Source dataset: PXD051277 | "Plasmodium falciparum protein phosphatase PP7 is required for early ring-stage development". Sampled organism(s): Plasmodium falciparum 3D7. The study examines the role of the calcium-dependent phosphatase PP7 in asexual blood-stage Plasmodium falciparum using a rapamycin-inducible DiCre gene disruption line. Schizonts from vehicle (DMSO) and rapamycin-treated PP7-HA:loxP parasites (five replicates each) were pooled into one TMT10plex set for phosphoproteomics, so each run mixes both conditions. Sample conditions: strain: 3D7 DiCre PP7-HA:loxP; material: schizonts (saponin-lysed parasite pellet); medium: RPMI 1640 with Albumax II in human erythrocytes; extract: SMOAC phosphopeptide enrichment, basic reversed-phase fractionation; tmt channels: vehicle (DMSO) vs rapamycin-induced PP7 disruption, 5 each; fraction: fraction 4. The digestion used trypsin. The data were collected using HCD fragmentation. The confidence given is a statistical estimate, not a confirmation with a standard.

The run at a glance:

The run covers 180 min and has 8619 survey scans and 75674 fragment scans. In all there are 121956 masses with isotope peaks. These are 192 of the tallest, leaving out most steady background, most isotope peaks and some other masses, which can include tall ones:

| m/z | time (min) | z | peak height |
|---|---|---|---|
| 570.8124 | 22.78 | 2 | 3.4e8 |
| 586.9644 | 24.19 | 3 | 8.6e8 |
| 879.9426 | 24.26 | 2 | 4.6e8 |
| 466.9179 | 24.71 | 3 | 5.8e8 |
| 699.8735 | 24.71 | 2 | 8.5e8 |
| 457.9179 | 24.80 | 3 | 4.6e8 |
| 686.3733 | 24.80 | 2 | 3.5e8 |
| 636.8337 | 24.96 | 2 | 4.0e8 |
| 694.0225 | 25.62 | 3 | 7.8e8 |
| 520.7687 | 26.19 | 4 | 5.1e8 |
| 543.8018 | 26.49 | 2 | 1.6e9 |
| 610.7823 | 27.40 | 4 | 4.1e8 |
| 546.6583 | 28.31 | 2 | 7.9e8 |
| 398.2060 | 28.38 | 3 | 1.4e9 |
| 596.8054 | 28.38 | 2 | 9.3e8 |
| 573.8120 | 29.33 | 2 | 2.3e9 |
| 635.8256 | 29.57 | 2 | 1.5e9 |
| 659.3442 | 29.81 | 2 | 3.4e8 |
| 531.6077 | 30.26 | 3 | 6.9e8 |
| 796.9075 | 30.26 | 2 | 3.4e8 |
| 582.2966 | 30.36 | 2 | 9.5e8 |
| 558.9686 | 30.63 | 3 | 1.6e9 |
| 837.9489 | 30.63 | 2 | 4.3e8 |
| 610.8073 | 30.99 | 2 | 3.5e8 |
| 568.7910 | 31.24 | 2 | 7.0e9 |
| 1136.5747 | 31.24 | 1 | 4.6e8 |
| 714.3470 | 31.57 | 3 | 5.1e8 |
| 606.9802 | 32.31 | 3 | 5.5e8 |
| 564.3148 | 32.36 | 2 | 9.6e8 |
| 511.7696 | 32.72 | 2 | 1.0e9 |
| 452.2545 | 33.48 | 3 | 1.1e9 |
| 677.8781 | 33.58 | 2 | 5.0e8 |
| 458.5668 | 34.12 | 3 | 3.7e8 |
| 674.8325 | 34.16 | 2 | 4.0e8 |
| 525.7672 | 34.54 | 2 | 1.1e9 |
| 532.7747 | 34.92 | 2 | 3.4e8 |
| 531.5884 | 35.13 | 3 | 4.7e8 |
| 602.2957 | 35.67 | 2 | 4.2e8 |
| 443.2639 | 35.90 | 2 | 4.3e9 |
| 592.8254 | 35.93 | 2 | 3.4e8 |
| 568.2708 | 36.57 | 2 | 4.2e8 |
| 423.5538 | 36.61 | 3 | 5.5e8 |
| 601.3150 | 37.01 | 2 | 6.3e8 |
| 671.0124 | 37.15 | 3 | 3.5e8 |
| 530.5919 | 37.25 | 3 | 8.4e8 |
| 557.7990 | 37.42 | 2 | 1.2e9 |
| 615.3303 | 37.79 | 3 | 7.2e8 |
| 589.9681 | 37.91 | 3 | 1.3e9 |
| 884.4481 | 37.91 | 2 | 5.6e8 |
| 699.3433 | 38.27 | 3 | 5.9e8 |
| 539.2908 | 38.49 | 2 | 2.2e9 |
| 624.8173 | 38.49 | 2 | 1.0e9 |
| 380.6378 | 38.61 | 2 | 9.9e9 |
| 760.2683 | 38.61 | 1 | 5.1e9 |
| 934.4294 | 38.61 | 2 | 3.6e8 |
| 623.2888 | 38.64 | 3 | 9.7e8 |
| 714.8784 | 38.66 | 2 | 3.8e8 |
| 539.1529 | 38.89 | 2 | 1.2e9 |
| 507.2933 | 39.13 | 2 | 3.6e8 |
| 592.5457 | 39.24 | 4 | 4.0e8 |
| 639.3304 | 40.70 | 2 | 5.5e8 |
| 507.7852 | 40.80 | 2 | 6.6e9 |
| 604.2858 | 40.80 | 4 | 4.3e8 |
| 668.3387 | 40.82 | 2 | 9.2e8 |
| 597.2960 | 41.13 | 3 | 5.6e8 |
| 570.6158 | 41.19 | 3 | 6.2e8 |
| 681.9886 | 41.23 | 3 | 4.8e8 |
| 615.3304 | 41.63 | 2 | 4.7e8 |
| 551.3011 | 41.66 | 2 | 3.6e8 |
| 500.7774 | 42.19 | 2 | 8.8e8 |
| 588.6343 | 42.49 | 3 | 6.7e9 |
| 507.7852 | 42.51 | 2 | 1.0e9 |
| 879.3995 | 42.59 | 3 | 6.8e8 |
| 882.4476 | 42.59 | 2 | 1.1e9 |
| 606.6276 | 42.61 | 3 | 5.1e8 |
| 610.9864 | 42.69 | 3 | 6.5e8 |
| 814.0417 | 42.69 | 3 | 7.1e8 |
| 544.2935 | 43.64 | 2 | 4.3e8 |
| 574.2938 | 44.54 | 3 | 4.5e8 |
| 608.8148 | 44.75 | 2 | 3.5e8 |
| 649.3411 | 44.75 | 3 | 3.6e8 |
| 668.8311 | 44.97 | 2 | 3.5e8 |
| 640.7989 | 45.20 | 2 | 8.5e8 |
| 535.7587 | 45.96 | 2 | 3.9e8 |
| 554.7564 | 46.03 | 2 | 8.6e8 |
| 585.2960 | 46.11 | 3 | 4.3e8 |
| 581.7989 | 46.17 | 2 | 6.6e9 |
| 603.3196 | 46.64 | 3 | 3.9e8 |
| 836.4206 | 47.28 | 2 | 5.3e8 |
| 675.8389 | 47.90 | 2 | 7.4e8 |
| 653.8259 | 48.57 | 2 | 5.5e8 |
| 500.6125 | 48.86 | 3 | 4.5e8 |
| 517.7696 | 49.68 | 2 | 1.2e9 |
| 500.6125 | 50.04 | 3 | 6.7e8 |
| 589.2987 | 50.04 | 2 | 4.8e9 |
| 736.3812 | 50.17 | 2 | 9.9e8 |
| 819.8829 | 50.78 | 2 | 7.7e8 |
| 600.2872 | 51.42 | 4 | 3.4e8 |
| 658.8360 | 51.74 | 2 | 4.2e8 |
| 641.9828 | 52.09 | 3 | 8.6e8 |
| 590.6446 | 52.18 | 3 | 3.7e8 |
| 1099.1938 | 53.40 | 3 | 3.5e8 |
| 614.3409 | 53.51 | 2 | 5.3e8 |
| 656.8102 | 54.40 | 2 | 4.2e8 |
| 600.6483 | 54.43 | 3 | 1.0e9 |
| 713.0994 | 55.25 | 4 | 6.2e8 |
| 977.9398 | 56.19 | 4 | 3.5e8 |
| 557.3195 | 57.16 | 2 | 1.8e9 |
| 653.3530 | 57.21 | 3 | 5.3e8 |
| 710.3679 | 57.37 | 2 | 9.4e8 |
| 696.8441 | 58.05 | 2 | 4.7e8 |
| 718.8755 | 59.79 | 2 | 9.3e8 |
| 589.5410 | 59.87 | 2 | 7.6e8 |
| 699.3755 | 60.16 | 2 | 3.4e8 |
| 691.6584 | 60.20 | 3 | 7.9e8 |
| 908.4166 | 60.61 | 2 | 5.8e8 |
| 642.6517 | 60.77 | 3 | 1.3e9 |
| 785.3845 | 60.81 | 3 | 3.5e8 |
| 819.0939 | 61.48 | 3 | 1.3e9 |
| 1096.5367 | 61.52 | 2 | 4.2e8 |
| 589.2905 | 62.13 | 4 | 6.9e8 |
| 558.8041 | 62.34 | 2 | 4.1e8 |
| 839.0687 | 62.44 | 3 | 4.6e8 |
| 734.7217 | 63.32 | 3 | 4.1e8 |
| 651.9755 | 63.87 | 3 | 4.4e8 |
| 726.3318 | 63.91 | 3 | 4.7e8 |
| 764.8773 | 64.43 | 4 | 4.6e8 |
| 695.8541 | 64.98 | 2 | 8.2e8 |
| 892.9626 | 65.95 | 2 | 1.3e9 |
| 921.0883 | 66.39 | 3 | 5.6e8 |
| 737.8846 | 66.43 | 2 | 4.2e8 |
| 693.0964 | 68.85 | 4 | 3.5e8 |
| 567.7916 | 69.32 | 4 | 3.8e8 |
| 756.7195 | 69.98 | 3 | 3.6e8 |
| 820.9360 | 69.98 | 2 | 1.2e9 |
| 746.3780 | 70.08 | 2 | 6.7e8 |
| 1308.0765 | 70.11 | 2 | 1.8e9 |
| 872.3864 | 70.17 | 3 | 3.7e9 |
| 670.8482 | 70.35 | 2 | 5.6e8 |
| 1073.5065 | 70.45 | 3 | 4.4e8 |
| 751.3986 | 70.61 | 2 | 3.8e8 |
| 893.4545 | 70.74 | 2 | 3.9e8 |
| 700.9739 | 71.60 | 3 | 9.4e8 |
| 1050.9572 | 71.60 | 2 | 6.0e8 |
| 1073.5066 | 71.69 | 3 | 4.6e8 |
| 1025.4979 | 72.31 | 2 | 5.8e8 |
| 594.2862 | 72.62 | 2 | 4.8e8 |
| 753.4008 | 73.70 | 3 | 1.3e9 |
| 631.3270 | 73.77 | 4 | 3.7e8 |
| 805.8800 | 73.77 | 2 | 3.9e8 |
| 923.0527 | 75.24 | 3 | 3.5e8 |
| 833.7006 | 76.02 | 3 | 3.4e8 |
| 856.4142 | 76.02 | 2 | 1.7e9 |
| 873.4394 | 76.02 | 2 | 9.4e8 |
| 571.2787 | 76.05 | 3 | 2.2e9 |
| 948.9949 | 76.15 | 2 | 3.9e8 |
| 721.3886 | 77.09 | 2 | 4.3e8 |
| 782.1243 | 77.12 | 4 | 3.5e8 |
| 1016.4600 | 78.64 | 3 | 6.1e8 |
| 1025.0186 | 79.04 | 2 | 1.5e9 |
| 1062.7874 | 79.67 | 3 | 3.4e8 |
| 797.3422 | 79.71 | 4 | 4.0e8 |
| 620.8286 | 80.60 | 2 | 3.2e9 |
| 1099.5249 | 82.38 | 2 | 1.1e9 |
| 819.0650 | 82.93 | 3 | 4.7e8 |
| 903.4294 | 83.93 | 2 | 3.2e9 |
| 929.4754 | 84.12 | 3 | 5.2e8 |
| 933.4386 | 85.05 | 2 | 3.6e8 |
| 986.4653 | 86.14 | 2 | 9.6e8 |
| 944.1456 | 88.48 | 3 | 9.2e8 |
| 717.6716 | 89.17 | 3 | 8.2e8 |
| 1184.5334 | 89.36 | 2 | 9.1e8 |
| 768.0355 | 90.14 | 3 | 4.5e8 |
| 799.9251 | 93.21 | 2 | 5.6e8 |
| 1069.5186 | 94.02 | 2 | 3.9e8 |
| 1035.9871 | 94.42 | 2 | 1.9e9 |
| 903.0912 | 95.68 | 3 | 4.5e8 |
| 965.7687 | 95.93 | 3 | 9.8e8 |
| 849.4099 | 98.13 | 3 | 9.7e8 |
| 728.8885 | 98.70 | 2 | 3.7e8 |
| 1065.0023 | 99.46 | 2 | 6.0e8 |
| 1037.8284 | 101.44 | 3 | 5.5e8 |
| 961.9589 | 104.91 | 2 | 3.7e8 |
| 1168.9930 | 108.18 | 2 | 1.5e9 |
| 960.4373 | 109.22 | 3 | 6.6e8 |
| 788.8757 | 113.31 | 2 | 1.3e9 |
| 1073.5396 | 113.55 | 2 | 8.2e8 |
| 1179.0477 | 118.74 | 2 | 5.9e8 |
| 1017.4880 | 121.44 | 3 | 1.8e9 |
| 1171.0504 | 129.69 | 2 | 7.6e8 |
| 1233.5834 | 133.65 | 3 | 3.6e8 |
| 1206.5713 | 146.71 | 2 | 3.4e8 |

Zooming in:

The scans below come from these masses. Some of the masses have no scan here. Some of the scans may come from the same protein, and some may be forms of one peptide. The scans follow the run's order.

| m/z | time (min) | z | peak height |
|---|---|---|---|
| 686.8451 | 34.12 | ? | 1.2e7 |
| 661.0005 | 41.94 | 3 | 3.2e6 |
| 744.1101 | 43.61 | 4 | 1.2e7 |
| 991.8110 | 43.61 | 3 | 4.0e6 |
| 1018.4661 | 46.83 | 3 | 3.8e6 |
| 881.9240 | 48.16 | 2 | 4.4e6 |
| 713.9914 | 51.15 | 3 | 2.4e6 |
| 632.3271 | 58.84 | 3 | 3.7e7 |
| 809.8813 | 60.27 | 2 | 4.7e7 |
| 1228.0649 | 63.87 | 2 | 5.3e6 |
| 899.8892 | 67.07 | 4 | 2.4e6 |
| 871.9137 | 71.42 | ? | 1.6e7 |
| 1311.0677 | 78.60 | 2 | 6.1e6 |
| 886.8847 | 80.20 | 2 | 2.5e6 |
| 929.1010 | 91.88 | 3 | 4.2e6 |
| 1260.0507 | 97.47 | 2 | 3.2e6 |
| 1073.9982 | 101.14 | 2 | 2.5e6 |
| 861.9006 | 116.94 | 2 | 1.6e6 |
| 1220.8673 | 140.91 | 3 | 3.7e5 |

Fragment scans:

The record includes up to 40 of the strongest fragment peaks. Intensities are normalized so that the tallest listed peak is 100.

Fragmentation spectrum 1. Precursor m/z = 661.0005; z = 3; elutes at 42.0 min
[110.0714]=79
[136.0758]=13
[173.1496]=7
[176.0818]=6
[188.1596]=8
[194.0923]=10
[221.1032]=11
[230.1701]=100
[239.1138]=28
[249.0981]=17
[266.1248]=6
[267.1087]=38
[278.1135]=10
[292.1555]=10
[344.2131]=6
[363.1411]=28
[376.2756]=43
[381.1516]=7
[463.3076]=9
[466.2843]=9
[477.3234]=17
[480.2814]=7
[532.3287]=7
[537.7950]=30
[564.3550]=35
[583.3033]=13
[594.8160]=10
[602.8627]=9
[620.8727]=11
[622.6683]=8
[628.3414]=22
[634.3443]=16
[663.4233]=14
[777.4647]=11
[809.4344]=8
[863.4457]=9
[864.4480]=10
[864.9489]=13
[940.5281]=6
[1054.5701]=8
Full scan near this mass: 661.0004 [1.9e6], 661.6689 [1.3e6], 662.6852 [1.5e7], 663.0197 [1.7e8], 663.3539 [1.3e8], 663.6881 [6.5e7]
Interpretation: (tmt)-K(tmt)ENEDNYS(ph)SK(tmt)
Certainty: 0.90
Lower-ranked matches: (tmt)-K(tmt)ENEDNYSS(ph)K(tmt) - 0.05
Source protein: histone deacetylase (PF3D7_1008000, Q8IJW3)
Explained peaks for the leading candidate:
- immonium Y, 136.0758
- whole tag, 230.1701
- y1, 376.2756
- y2, 463.3076
- b4++, 480.2814
- y3-H3PO4, 532.3287
- b5++, 537.7950
- b6++, 594.8160
- precursor-H3PO4+++, 628.3414
- y5-H3PO4, 809.4344

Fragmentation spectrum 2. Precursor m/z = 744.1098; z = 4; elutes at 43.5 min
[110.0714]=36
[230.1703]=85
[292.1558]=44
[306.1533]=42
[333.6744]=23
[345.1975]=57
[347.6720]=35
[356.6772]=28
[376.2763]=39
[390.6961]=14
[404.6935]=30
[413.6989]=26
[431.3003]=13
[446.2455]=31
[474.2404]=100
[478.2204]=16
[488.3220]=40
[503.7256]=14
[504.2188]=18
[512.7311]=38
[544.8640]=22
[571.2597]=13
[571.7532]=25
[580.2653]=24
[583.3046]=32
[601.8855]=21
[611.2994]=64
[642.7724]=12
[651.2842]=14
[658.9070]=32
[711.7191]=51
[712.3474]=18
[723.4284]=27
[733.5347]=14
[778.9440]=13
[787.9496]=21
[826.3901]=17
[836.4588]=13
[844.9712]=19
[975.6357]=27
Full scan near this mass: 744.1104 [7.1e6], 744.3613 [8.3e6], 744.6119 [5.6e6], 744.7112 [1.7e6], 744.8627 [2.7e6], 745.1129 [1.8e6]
Interpretation: (tmt)-DEHTNES(ph)YNEENNINQK(tmt)K(tmt)
Certainty: 0.99
Source protein: histone deacetylase (PF3D7_1008000, Q8IJW3)
Explained peaks:
- immonium H, 110.0714
- whole tag, 230.1703
- b3++, 306.1533
- b1, 345.1975
- b4-H2O++, 347.6720
- b4++, 356.6772
- y1, 376.2763
- b5-H2O++, 404.6935
- b5++, 413.6989
- y3++, 431.3003
- a2, 446.2455
- b2, 474.2404
- b6++, 478.2204
- y4++, 488.3220
- b7-H3PO4++, 512.7311
- y5++, 544.8640
- a3, 583.3046
- y6++, 601.8855
- b3, 611.2994
- b9-H3PO4++, 651.2842
- y7++, 658.9070
- b4, 712.3474
- y8++, 723.4284
- y2, 733.5347
- y9-H2O++, 778.9440
- y9++, 787.9496
- b5, 826.3901
- y10-NH3++, 836.4588
- y10++, 844.9712
- y4, 975.6357

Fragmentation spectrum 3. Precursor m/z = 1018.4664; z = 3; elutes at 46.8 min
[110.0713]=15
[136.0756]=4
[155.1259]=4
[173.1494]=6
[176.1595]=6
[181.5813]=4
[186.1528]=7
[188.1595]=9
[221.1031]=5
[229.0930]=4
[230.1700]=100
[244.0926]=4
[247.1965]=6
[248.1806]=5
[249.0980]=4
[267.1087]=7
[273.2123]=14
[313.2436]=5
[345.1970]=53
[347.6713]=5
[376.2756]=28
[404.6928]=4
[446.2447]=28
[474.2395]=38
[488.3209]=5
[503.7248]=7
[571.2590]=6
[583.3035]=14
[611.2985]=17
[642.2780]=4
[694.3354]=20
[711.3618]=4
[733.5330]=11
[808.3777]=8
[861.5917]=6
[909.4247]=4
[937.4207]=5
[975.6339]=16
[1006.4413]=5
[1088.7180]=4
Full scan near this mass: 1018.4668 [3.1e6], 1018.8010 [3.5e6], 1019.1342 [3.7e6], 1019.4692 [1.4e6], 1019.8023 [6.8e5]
Compared with scan 2, this peptide measures about 79.97 Da heavier. The peaks in common include that scan's b1, b2, b3, y1, y2, y4 and y4++.
Interpretation: (tmt)-DEHT(ph)NES(ph)YNEENNINQK(tmt)K(tmt)
Certainty: 0.55
Lower-ranked matches: (tmt)-DEHT(ph)NESY(ph)NEENNINQK(tmt)K(tmt) - 0.40
Source protein: histone deacetylase (PF3D7_1008000, Q8IJW3)
Explained peaks for the leading candidate:
- immonium H, 110.0713
- immonium Y, 136.0756
- int NN, 229.0930
- whole tag, 230.1700
- int NE, 244.0926
- int EH-H2O, 249.0980
- int EH, 267.1087
- b1, 345.1970
- b4-H3PO4++, 347.6713
- y1, 376.2756
- b5-H3PO4++, 404.6928
- a2, 446.2447
- b2, 474.2395
- y4++, 488.3209
- a3, 583.3035
- b3, 611.2985
- b4-H3PO4, 694.3354
- y2, 733.5330
- b5-H3PO4, 808.3777
- y3, 861.5917
- b6-H3PO4, 937.4207
- y4, 975.6339
- y5, 1088.7180

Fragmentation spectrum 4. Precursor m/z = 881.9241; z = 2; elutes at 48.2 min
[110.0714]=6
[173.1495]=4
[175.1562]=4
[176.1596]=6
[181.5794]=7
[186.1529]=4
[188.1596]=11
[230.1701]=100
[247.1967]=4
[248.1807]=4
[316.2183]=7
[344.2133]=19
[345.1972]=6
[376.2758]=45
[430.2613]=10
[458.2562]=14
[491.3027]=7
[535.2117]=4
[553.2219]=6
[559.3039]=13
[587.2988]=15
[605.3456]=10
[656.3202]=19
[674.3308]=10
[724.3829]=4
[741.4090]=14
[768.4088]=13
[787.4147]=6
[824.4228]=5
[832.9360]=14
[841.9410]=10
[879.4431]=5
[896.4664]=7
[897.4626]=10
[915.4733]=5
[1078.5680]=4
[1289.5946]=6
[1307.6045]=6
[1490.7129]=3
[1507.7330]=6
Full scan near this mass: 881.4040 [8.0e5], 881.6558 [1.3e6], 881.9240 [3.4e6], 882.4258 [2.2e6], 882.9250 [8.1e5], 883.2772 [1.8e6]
Interpretation: (tmt)-NNES(ph)IQYNDK(tmt)
Certainty: 0.99
Source protein: histone deacetylase (PF3D7_1008000, Q8IJW3)
Explained peaks:
- whole tag, 230.1701
- a1, 316.2183
- b1, 344.2133
- y1, 376.2758
- a2, 430.2613
- b2, 458.2562
- y2, 491.3027
- a3, 559.3039
- b3, 587.2988
- y3, 605.3456
- b4-H3PO4, 656.3202
- y4, 768.4088
- precursor-H3PO4++, 832.9360
- y5-NH3, 879.4431
- y5, 896.4664
- b6-H3PO4, 897.4626
- y7-H3PO4, 1078.5680
- b9-H3PO4, 1289.5946

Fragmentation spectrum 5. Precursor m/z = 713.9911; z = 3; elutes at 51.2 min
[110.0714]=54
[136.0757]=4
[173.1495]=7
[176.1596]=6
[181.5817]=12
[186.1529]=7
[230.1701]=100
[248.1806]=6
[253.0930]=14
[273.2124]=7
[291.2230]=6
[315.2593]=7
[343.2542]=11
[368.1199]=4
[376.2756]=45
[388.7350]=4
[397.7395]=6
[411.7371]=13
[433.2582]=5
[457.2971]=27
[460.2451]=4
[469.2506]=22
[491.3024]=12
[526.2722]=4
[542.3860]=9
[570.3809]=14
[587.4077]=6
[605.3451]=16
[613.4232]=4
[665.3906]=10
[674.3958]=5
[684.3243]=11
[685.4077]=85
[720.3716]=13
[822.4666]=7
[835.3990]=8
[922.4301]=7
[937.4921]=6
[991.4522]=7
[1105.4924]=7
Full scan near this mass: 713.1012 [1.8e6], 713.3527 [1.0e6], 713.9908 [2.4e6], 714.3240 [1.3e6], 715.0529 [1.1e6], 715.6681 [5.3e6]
Interpretation: (tmt)-LNIDHDNS(ph)SDDNDK(tmt)
Certainty: 0.85
Lower-ranked matches: (tmt)-LNIDHDNSS(ph)DDNDK(tmt) - 0.10
Source protein: histone deacetylase (PF3D7_1008000, Q8IJW3)
Explained peaks for the leading candidate:
- immonium H, 110.0714
- whole tag, 230.1701
- int DH, 253.0930
- a1, 315.2593
- b1, 343.2542
- int DHD, 368.1199
- y1, 376.2756
- b5++, 411.7371
- b2, 457.2971
- b6-H2O++, 460.2451
- b6++, 469.2506
- y2, 491.3024
- b7++, 526.2722
- a3, 542.3860
- b3, 570.3809
- y3, 605.3451
- b4, 685.4077
- y4, 720.3716
- b5, 822.4666
- y5, 835.3990
- y6, 922.4301
- b6, 937.4921
- y7-H3PO4, 991.4522
- y8-H3PO4, 1105.4924

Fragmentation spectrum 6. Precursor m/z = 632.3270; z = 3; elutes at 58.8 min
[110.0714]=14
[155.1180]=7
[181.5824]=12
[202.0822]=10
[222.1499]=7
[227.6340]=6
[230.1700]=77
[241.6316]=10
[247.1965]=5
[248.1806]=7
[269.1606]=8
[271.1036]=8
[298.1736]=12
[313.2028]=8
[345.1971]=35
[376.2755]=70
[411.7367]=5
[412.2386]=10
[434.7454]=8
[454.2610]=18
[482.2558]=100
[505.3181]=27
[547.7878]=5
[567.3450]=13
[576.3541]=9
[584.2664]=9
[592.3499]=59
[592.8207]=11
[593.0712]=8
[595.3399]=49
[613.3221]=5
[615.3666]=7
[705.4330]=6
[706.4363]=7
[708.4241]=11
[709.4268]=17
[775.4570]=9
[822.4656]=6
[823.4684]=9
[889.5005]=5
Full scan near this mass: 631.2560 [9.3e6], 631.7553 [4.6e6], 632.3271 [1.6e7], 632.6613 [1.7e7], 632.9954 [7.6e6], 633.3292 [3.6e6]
Interpretation: (tmt)-DHLINS(ph)NSISEK(tmt)
Certainty: 0.55
Lower-ranked matches: (tmt)-DHLINSNS(ph)ISEK(tmt) - 0.40
Source protein: Bromodomain protein, putative (PF3D7_1234100, Q8I581)
Explained peaks for the leading candidate:
- immonium H, 110.0714
- int NS, 202.0822
- whole tag, 230.1700
- b2++, 241.6316
- b3++, 298.1736
- b1, 345.1971
- y1, 376.2755
- b5++, 411.7367
- a2, 454.2610
- b2, 482.2558
- y2, 505.3181
- a3, 567.3450
- y3, 592.3499
- b3, 595.3399
- y4, 705.4330
- b4, 708.4241
- b5, 822.4656

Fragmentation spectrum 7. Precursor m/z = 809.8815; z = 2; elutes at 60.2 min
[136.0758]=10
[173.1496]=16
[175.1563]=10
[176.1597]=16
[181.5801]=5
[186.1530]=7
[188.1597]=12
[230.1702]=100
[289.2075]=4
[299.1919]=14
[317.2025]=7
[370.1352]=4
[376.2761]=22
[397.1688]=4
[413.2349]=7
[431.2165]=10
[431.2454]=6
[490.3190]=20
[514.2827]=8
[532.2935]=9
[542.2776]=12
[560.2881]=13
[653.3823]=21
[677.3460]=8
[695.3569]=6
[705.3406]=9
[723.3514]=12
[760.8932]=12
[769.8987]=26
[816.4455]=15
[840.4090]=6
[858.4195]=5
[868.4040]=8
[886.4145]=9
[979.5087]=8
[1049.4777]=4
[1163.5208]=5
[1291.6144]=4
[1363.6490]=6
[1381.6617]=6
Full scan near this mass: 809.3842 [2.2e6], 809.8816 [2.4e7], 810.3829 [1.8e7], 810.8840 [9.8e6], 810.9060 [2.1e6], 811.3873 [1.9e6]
Interpretation: (tmt)-S(ph)NEYYYNK(tmt)
Certainty: 0.99
Source protein: Bromodomain protein, putative (PF3D7_1234100, Q8I581)
Explained peaks:
- immonium Y, 136.0758
- whole tag, 230.1702
- y1, 376.2761
- b1, 397.1688
- b2-H3PO4, 413.2349
- y2, 490.3190
- b3-H3PO4, 542.2776
- y3, 653.3823
- b4-H3PO4, 705.3406
- precursor-H3PO4++, 760.8932
- y4, 816.4455
- b5-H3PO4, 868.4040
- y5, 979.5087

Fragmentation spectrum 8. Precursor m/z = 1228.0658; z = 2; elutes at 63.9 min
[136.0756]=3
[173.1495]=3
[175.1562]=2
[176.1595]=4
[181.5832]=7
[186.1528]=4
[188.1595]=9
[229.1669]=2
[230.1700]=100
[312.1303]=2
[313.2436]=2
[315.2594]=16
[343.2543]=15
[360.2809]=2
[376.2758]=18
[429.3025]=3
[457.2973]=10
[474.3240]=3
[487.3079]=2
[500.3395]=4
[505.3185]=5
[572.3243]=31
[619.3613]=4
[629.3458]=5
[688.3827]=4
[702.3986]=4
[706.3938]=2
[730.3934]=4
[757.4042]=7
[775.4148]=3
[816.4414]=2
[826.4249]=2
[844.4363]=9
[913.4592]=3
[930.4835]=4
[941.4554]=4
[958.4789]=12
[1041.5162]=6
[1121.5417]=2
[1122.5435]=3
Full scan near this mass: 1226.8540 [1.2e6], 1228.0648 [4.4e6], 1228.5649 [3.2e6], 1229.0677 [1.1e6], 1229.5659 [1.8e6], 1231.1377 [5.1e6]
Interpretation: (tmt)-INDGTNNM(ox)IYNSS(ph)SNEK(tmt)
Certainty: 0.60
Lower-ranked matches: (tmt)-INDGTNNM(ox)IYNS(ph)SSNEK(tmt) - 0.20; (tmt)-INDGTNNM(ox)IYNSSS(ph)NEK(tmt) - 0.15; (tmt)-INDGTNNM(ox)IY(ph)NSSSNEK(tmt) - 0.05
Source protein: histone deacetylase (PF3D7_1008000, Q8IJW3)
Explained peaks for the leading candidate:
- immonium Y, 136.0756
- whole tag, 230.1700
- a1, 315.2594
- b1, 343.2543
- y1, 376.2758
- a2, 429.3025
- b2, 457.2973
- y2-H2O, 487.3079
- y2, 505.3185
- b3, 572.3243
- y3, 619.3613
- b4, 629.3458
- y4-H2O, 688.3827
- a5, 702.3986
- y4, 706.3938
- b5, 730.3934
- y5-H3PO4, 775.4148
- a6, 816.4414
- b6-H2O, 826.4249
- b6, 844.4363
- a7, 930.4835
- b7-NH3, 941.4554
- b7, 958.4789
- b8-CH4SO, 1041.5162

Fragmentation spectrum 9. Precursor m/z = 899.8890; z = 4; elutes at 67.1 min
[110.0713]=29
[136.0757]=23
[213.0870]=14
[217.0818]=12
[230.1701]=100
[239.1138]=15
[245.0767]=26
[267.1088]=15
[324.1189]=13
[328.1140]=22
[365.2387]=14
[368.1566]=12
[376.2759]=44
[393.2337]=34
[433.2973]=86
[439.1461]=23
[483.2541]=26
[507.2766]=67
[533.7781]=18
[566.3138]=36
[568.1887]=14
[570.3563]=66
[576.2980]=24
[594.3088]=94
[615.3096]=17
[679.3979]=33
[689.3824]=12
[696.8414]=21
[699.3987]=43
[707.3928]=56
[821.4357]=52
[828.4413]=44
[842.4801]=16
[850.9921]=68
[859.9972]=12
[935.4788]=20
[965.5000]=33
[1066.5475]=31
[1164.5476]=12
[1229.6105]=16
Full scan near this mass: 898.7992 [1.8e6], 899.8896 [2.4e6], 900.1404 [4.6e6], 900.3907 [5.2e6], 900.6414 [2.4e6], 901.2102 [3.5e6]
Interpretation: (tmt)-YNSLNNNDEDEET(ph)EDIYYTHEEHGK(tmt)
Certainty: 0.98
Source protein: Bromodomain protein, putative (PF3D7_1234100, Q8I581)
Explained peaks:
- immonium H, 110.0713
- immonium Y, 136.0757
- int DE-CO, 217.0818
- whole tag, 230.1701
- int TH, 239.1138
- int DE, 245.0767
- int HE, 267.1088
- a1, 365.2387
- int THE, 368.1566
- y1, 376.2759
- b1, 393.2337
- y2, 433.2973
- y6++, 483.2541
- b2, 507.2766
- y7++, 533.7781
- a3, 566.3138
- y3, 570.3563
- b3-H2O, 576.2980
- b3, 594.3088
- y8++, 615.3096
- a4, 679.3979
- b4-H2O, 689.3824
- y9++, 696.8414
- y4, 699.3987
- b4, 707.3928
- b5, 821.4357
- y5, 828.4413
- b6, 935.4788
- y6, 965.5000
- y7, 1066.5475
- b8, 1164.5476
- y8, 1229.6105

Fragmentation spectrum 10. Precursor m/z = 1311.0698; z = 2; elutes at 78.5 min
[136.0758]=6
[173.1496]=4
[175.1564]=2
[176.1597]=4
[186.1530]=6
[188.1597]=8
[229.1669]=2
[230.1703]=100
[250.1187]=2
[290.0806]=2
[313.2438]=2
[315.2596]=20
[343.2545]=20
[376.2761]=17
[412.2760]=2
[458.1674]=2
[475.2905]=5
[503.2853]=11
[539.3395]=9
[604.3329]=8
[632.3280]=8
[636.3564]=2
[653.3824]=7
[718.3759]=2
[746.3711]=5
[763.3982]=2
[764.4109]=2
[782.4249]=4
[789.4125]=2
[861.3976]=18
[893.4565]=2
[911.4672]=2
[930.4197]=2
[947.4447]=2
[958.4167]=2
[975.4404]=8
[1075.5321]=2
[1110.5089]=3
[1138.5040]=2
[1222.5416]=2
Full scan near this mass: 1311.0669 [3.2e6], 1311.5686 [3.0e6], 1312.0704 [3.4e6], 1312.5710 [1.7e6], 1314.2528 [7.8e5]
Interpretation: (tmt)-IC(cam)ENDNYT(ph)NNYEENYK(tmt)
Certainty: 0.65
Lower-ranked matches: (tmt)-IC(cam)ENDNYTNNY(ph)EENYK(tmt) - 0.30
Source protein: histone deacetylase (PF3D7_1008000, Q8IJW3)
Explained peaks for the leading candidate:
- immonium Y, 136.0758
- whole tag, 230.1703
- int C(cam)E, 290.0806
- a1, 315.2596
- b1, 343.2545
- y1, 376.2761
- a2, 475.2905
- b2, 503.2853
- y2, 539.3395
- a3, 604.3329
- b3, 632.3280
- y3-NH3, 636.3564
- y3, 653.3824
- a4, 718.3759
- b4, 746.3711
- y4-H2O, 764.4109
- y4, 782.4249
- b5, 861.3976
- y5-H2O, 893.4565
- y5, 911.4672
- a6, 947.4447
- b6-NH3, 958.4167
- b6, 975.4404
- a7, 1110.5089
- b7, 1138.5040

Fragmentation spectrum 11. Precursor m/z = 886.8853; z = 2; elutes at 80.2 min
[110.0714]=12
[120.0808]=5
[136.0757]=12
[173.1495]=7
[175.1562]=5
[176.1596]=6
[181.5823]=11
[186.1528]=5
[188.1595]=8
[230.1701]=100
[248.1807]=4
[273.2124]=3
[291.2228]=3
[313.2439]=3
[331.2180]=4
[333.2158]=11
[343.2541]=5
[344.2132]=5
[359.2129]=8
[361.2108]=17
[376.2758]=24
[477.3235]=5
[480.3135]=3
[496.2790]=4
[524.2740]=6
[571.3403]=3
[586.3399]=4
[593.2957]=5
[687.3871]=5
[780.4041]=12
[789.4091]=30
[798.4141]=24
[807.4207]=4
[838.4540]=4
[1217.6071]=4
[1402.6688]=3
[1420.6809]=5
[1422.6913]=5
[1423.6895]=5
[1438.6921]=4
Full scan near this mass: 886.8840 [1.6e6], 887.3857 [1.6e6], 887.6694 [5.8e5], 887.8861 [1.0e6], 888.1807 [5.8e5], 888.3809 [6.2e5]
Interpretation: (tmt)-MYS(ph)S(ph)SYSTTK(tmt)
Certainty: 0.20
Lower-ranked matches: (tmt)-MYS(ph)SS(ph)YSTTK(tmt) - 0.15; (tmt)-MYS(ph)SSY(ph)STTK(tmt) - 0.15; (tmt)-MYS(ph)SSYS(ph)TTK(tmt) - 0.15
Source protein: histone deacetylase (PF3D7_1008000, Q8IJW3), if the peptide is right
Explained peaks for the leading candidate:
- immonium Y, 136.0757
- whole tag, 230.1701
- a1, 333.2158
- b1, 361.2108
- y1, 376.2758
- y2, 477.3235
- a2, 496.2790
- b2, 524.2740
- b3-H3PO4, 593.2957

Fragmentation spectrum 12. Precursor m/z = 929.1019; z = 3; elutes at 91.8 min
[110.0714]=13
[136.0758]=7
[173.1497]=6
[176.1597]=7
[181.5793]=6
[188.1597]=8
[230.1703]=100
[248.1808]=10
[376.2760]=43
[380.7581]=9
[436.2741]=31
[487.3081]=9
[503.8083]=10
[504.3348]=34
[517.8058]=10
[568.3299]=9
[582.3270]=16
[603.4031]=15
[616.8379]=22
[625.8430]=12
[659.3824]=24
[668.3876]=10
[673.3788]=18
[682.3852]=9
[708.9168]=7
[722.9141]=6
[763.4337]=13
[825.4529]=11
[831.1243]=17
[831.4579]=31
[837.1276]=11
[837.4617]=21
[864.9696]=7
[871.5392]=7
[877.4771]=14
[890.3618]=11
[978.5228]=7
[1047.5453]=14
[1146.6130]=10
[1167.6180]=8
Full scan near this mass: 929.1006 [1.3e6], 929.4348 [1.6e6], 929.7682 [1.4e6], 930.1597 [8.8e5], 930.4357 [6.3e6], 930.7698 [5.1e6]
Interpretation: (tmt)-SNK(tmt)T(ph)YES(ph)LVS(ph)TNC(cam)VQK(tmt)
Certainty: 0.45
Lower-ranked matches: (tmt)-S(ph)NK(tmt)TYES(ph)LVS(ph)TNC(cam)VQK(tmt) - 0.45
Source protein: histone deacetylase (PF3D7_1008000, Q8IJW3)
Explained peaks for the leading candidate:
- immonium Y, 136.0758
- whole tag, 230.1703
- y1, 376.2760
- b4-H3PO4++, 436.2741
- y2-NH3, 487.3081
- y2, 504.3348
- b5-H3PO4++, 517.8058
- b6-H3PO4++, 582.3270
- y3, 603.4031
- y4, 763.4337
- b4-H3PO4, 871.5392
- y5, 877.4771
- y6, 978.5228
- y7-H3PO4, 1047.5453
- y8-H3PO4, 1146.6130

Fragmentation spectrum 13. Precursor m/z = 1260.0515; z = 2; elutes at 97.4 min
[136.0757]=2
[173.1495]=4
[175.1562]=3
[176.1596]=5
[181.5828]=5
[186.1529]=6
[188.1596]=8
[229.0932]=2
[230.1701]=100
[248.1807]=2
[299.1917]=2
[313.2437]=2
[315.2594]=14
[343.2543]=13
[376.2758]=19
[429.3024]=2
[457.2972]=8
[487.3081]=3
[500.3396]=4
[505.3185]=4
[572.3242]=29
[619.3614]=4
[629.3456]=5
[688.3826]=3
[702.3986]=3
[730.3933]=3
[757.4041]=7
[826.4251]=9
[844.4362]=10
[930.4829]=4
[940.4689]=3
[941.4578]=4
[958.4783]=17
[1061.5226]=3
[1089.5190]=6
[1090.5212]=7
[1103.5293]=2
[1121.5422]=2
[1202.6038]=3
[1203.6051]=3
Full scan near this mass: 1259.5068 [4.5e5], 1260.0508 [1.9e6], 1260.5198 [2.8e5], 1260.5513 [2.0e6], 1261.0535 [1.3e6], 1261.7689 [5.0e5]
Interpretation: (tmt)-INDGTNNMIY(ph)NSSS(ph)NEK(tmt)
Certainty: 0.30
Lower-ranked matches: (tmt)-INDGTNNMIYNS(ph)SS(ph)NEK(tmt) - 0.25; (tmt)-INDGTNNMIYNSS(ph)S(ph)NEK(tmt) - 0.25; (tmt)-INDGTNNMIY(ph)NSS(ph)SNEK(tmt) - 0.05
Source protein: histone deacetylase (PF3D7_1008000, Q8IJW3)
Explained peaks for the leading candidate:
- immonium Y, 136.0757
- int NN, 229.0932
- whole tag, 230.1701
- a1, 315.2594
- b1, 343.2543
- y1, 376.2758
- a2, 429.3024
- b2, 457.2972
- y2-H2O, 487.3081
- y2, 505.3185
- b3, 572.3242
- y3, 619.3614
- b4, 629.3456
- y4-H3PO4, 688.3826
- a5, 702.3986
- b5, 730.3933
- b6-H2O, 826.4251
- b6, 844.4362
- a7, 930.4829
- b7-H2O, 940.4689
- b7-NH3, 941.4578
- b7, 958.4783
- a8, 1061.5226
- b8, 1089.5190
- b8 M+1, 1090.5212
- b9, 1202.6038
- b9 M+1, 1203.6051

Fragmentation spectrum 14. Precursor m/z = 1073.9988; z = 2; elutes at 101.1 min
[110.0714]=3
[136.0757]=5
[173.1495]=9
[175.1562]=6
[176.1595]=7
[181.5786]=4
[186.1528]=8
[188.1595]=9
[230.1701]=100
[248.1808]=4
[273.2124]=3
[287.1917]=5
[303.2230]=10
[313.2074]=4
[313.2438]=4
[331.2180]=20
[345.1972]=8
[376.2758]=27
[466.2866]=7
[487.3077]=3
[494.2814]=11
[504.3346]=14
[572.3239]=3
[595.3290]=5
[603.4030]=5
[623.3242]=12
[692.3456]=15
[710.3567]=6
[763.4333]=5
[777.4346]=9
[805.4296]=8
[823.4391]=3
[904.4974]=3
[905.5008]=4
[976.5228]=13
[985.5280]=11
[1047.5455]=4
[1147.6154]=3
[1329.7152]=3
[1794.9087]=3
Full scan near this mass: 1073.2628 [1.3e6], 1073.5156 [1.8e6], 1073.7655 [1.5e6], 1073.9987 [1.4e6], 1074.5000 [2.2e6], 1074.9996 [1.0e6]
Interpretation: (tmt)-TYES(ph)LVS(ph)TNC(cam)VQK(tmt)
Certainty: 0.40
Lower-ranked matches: (tmt)-TYESLVS(ph)T(ph)NC(cam)VQK(tmt) - 0.40; (tmt)-TYES(ph)LVST(ph)NC(cam)VQK(tmt) - 0.20
Source protein: histone deacetylase (PF3D7_1008000, Q8IJW3)
Explained peaks for the leading candidate:
- immonium Y, 136.0757
- whole tag, 230.1701
- a1, 303.2230
- b1, 331.2180
- y1, 376.2758
- a2, 466.2866
- y2-NH3, 487.3077
- b2, 494.2814
- y2, 504.3346
- a3, 595.3290
- y3, 603.4030
- b3, 623.3242
- b4-H3PO4, 692.3456
- y4, 763.4333
- b5-H3PO4, 805.4296
- b6-H3PO4, 904.4974
- y7-H3PO4, 1047.5455

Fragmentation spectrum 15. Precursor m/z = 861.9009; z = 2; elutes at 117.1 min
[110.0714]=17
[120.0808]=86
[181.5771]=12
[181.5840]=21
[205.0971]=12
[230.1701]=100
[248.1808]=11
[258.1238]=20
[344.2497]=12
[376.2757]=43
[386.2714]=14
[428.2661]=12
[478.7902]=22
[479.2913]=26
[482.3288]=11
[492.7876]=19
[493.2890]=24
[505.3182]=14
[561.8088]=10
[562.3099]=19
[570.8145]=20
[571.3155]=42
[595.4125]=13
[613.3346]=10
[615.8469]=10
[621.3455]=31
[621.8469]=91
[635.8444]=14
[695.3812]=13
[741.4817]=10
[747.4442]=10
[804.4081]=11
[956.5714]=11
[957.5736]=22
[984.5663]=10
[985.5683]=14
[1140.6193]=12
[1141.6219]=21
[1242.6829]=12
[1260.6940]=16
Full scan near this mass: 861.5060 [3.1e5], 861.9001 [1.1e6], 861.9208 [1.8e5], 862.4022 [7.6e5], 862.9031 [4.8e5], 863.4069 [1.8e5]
Interpretation: (tmt)-RLIENESS(ph)FFGD
Certainty: 0.60
Lower-ranked matches: (tmt)-RLIENES(ph)SFFGD - 0.30
Source protein: AP complex subunit sigma (PF3D7_1250500, A0A144A372)
Explained peaks for the leading candidate:
- immonium F, 120.0808
- whole tag, 230.1701
- b1, 386.2714
- b2-NH3, 482.3288
- b6++, 492.7876
- b8-H3PO4++, 570.8145
- b3-NH3, 595.4125
- b4, 741.4817
- a6, 956.5714
- b6, 984.5663
- b8-H3PO4, 1140.6193

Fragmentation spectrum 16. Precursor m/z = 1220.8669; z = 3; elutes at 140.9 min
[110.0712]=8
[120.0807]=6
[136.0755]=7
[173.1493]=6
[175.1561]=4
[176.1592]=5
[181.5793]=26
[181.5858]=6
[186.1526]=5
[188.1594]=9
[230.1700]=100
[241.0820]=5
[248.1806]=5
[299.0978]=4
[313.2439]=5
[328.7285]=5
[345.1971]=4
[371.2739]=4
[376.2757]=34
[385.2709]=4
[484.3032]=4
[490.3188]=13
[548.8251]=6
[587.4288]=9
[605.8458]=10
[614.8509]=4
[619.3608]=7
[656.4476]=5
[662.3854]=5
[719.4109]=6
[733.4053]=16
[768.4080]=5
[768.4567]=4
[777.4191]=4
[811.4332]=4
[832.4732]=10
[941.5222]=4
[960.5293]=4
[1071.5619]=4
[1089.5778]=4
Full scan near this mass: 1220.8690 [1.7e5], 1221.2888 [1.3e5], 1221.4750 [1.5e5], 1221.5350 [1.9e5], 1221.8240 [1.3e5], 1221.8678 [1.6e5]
Interpretation: (tmt)-K(tmt)S(ph)LS(ph)EENLNDS(ph)LFS(ph)NDEQVNENK(tmt)
Certainty: 0.98
Source protein: histone deacetylase (PF3D7_1008000, Q8IJW3)
Explained peaks:
- immonium F, 120.0807
- whole tag, 230.1700
- b2-H3PO4++, 328.7285
- y1, 376.2757
- b3-H3PO4++, 385.2709
- y2, 490.3188
- b1, 587.4288
- y3, 619.3608
- b2-H3PO4, 656.4476
- y4, 733.4053
- y5, 832.4732
- y6, 960.5293
- y7-H2O, 1071.5619
- y7, 1089.5778

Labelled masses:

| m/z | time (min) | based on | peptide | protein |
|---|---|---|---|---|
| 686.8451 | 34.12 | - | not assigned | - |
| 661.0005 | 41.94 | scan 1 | (tmt)-K(tmt)ENEDNYS(ph)SK(tmt) (site uncertain) | histone deacetylase (Q8IJW3) |
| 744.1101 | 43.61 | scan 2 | (tmt)-DEHTNES(ph)YNEENNINQK(tmt)K(tmt) | histone deacetylase (Q8IJW3) |
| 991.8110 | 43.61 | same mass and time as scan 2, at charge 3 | (tmt)-DEHTNES(ph)YNEENNINQK(tmt)K(tmt) | histone deacetylase (Q8IJW3) |
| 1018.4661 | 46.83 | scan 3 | (tmt)-DEHT(ph)NES(ph)YNEENNINQK(tmt)K(tmt) (site uncertain) | histone deacetylase (Q8IJW3) |
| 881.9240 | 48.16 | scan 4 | (tmt)-NNES(ph)IQYNDK(tmt) | histone deacetylase (Q8IJW3) |
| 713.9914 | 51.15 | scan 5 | (tmt)-LNIDHDNS(ph)SDDNDK(tmt) (site uncertain) | histone deacetylase (Q8IJW3) |
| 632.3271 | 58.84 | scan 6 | (tmt)-DHLINS(ph)NSISEK(tmt) (site uncertain) | Bromodomain protein, putative (Q8I581) |
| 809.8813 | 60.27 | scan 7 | (tmt)-S(ph)NEYYYNK(tmt) | Bromodomain protein, putative (Q8I581) |
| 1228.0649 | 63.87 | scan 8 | (tmt)-INDGTNNM(ox)IYNSS(ph)SNEK(tmt) (site uncertain) | histone deacetylase (Q8IJW3) |
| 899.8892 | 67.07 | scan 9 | (tmt)-YNSLNNNDEDEET(ph)EDIYYTHEEHGK(tmt) | Bromodomain protein, putative (Q8I581) |
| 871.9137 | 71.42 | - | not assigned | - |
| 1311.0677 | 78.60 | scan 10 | (tmt)-IC(cam)ENDNYT(ph)NNYEENYK(tmt) (site uncertain) | histone deacetylase (Q8IJW3) |
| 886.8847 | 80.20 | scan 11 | (tmt)-MYS(ph)S(ph)SYSTTK(tmt) (only a guess) | histone deacetylase (Q8IJW3), if the peptide is right |
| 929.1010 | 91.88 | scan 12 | (tmt)-SNK(tmt)T(ph)YES(ph)LVS(ph)TNC(cam)VQK(tmt) (site uncertain) | histone deacetylase (Q8IJW3) |
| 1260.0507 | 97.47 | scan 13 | (tmt)-INDGTNNMIY(ph)NSSS(ph)NEK(tmt) (site uncertain) | histone deacetylase (Q8IJW3) |
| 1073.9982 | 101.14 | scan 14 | (tmt)-TYES(ph)LVS(ph)TNC(cam)VQK(tmt) (site uncertain) | histone deacetylase (Q8IJW3) |
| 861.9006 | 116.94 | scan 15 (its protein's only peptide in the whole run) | (tmt)-RLIENESS(ph)FFGD (site uncertain) | AP complex subunit sigma (A0A144A372) (rests on one peptide) |
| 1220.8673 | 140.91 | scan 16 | (tmt)-K(tmt)S(ph)LS(ph)EENLNDS(ph)LFS(ph)NDEQVNENK(tmt) | histone deacetylase (Q8IJW3) |

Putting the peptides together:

- Scans 1, 2, 3, 4, 5, 8, 10, 12, 13, 14 and 16: 9 peptides of histone deacetylase (PF3D7_1008000, Q8IJW3). These scans cover residues 17-30, 304-326, 785-802, 904-919, 1463-1478, 2026-2052 and 2231-2240 of its 2379 residues. Scan 11 may belong here too.
- Scans 6, 7 and 9: 3 peptides of Bromodomain protein, putative (PF3D7_1234100, Q8I581). These scans cover residues 3613-3637, 3643-3650 and 3862-3873 of its 3896 residues.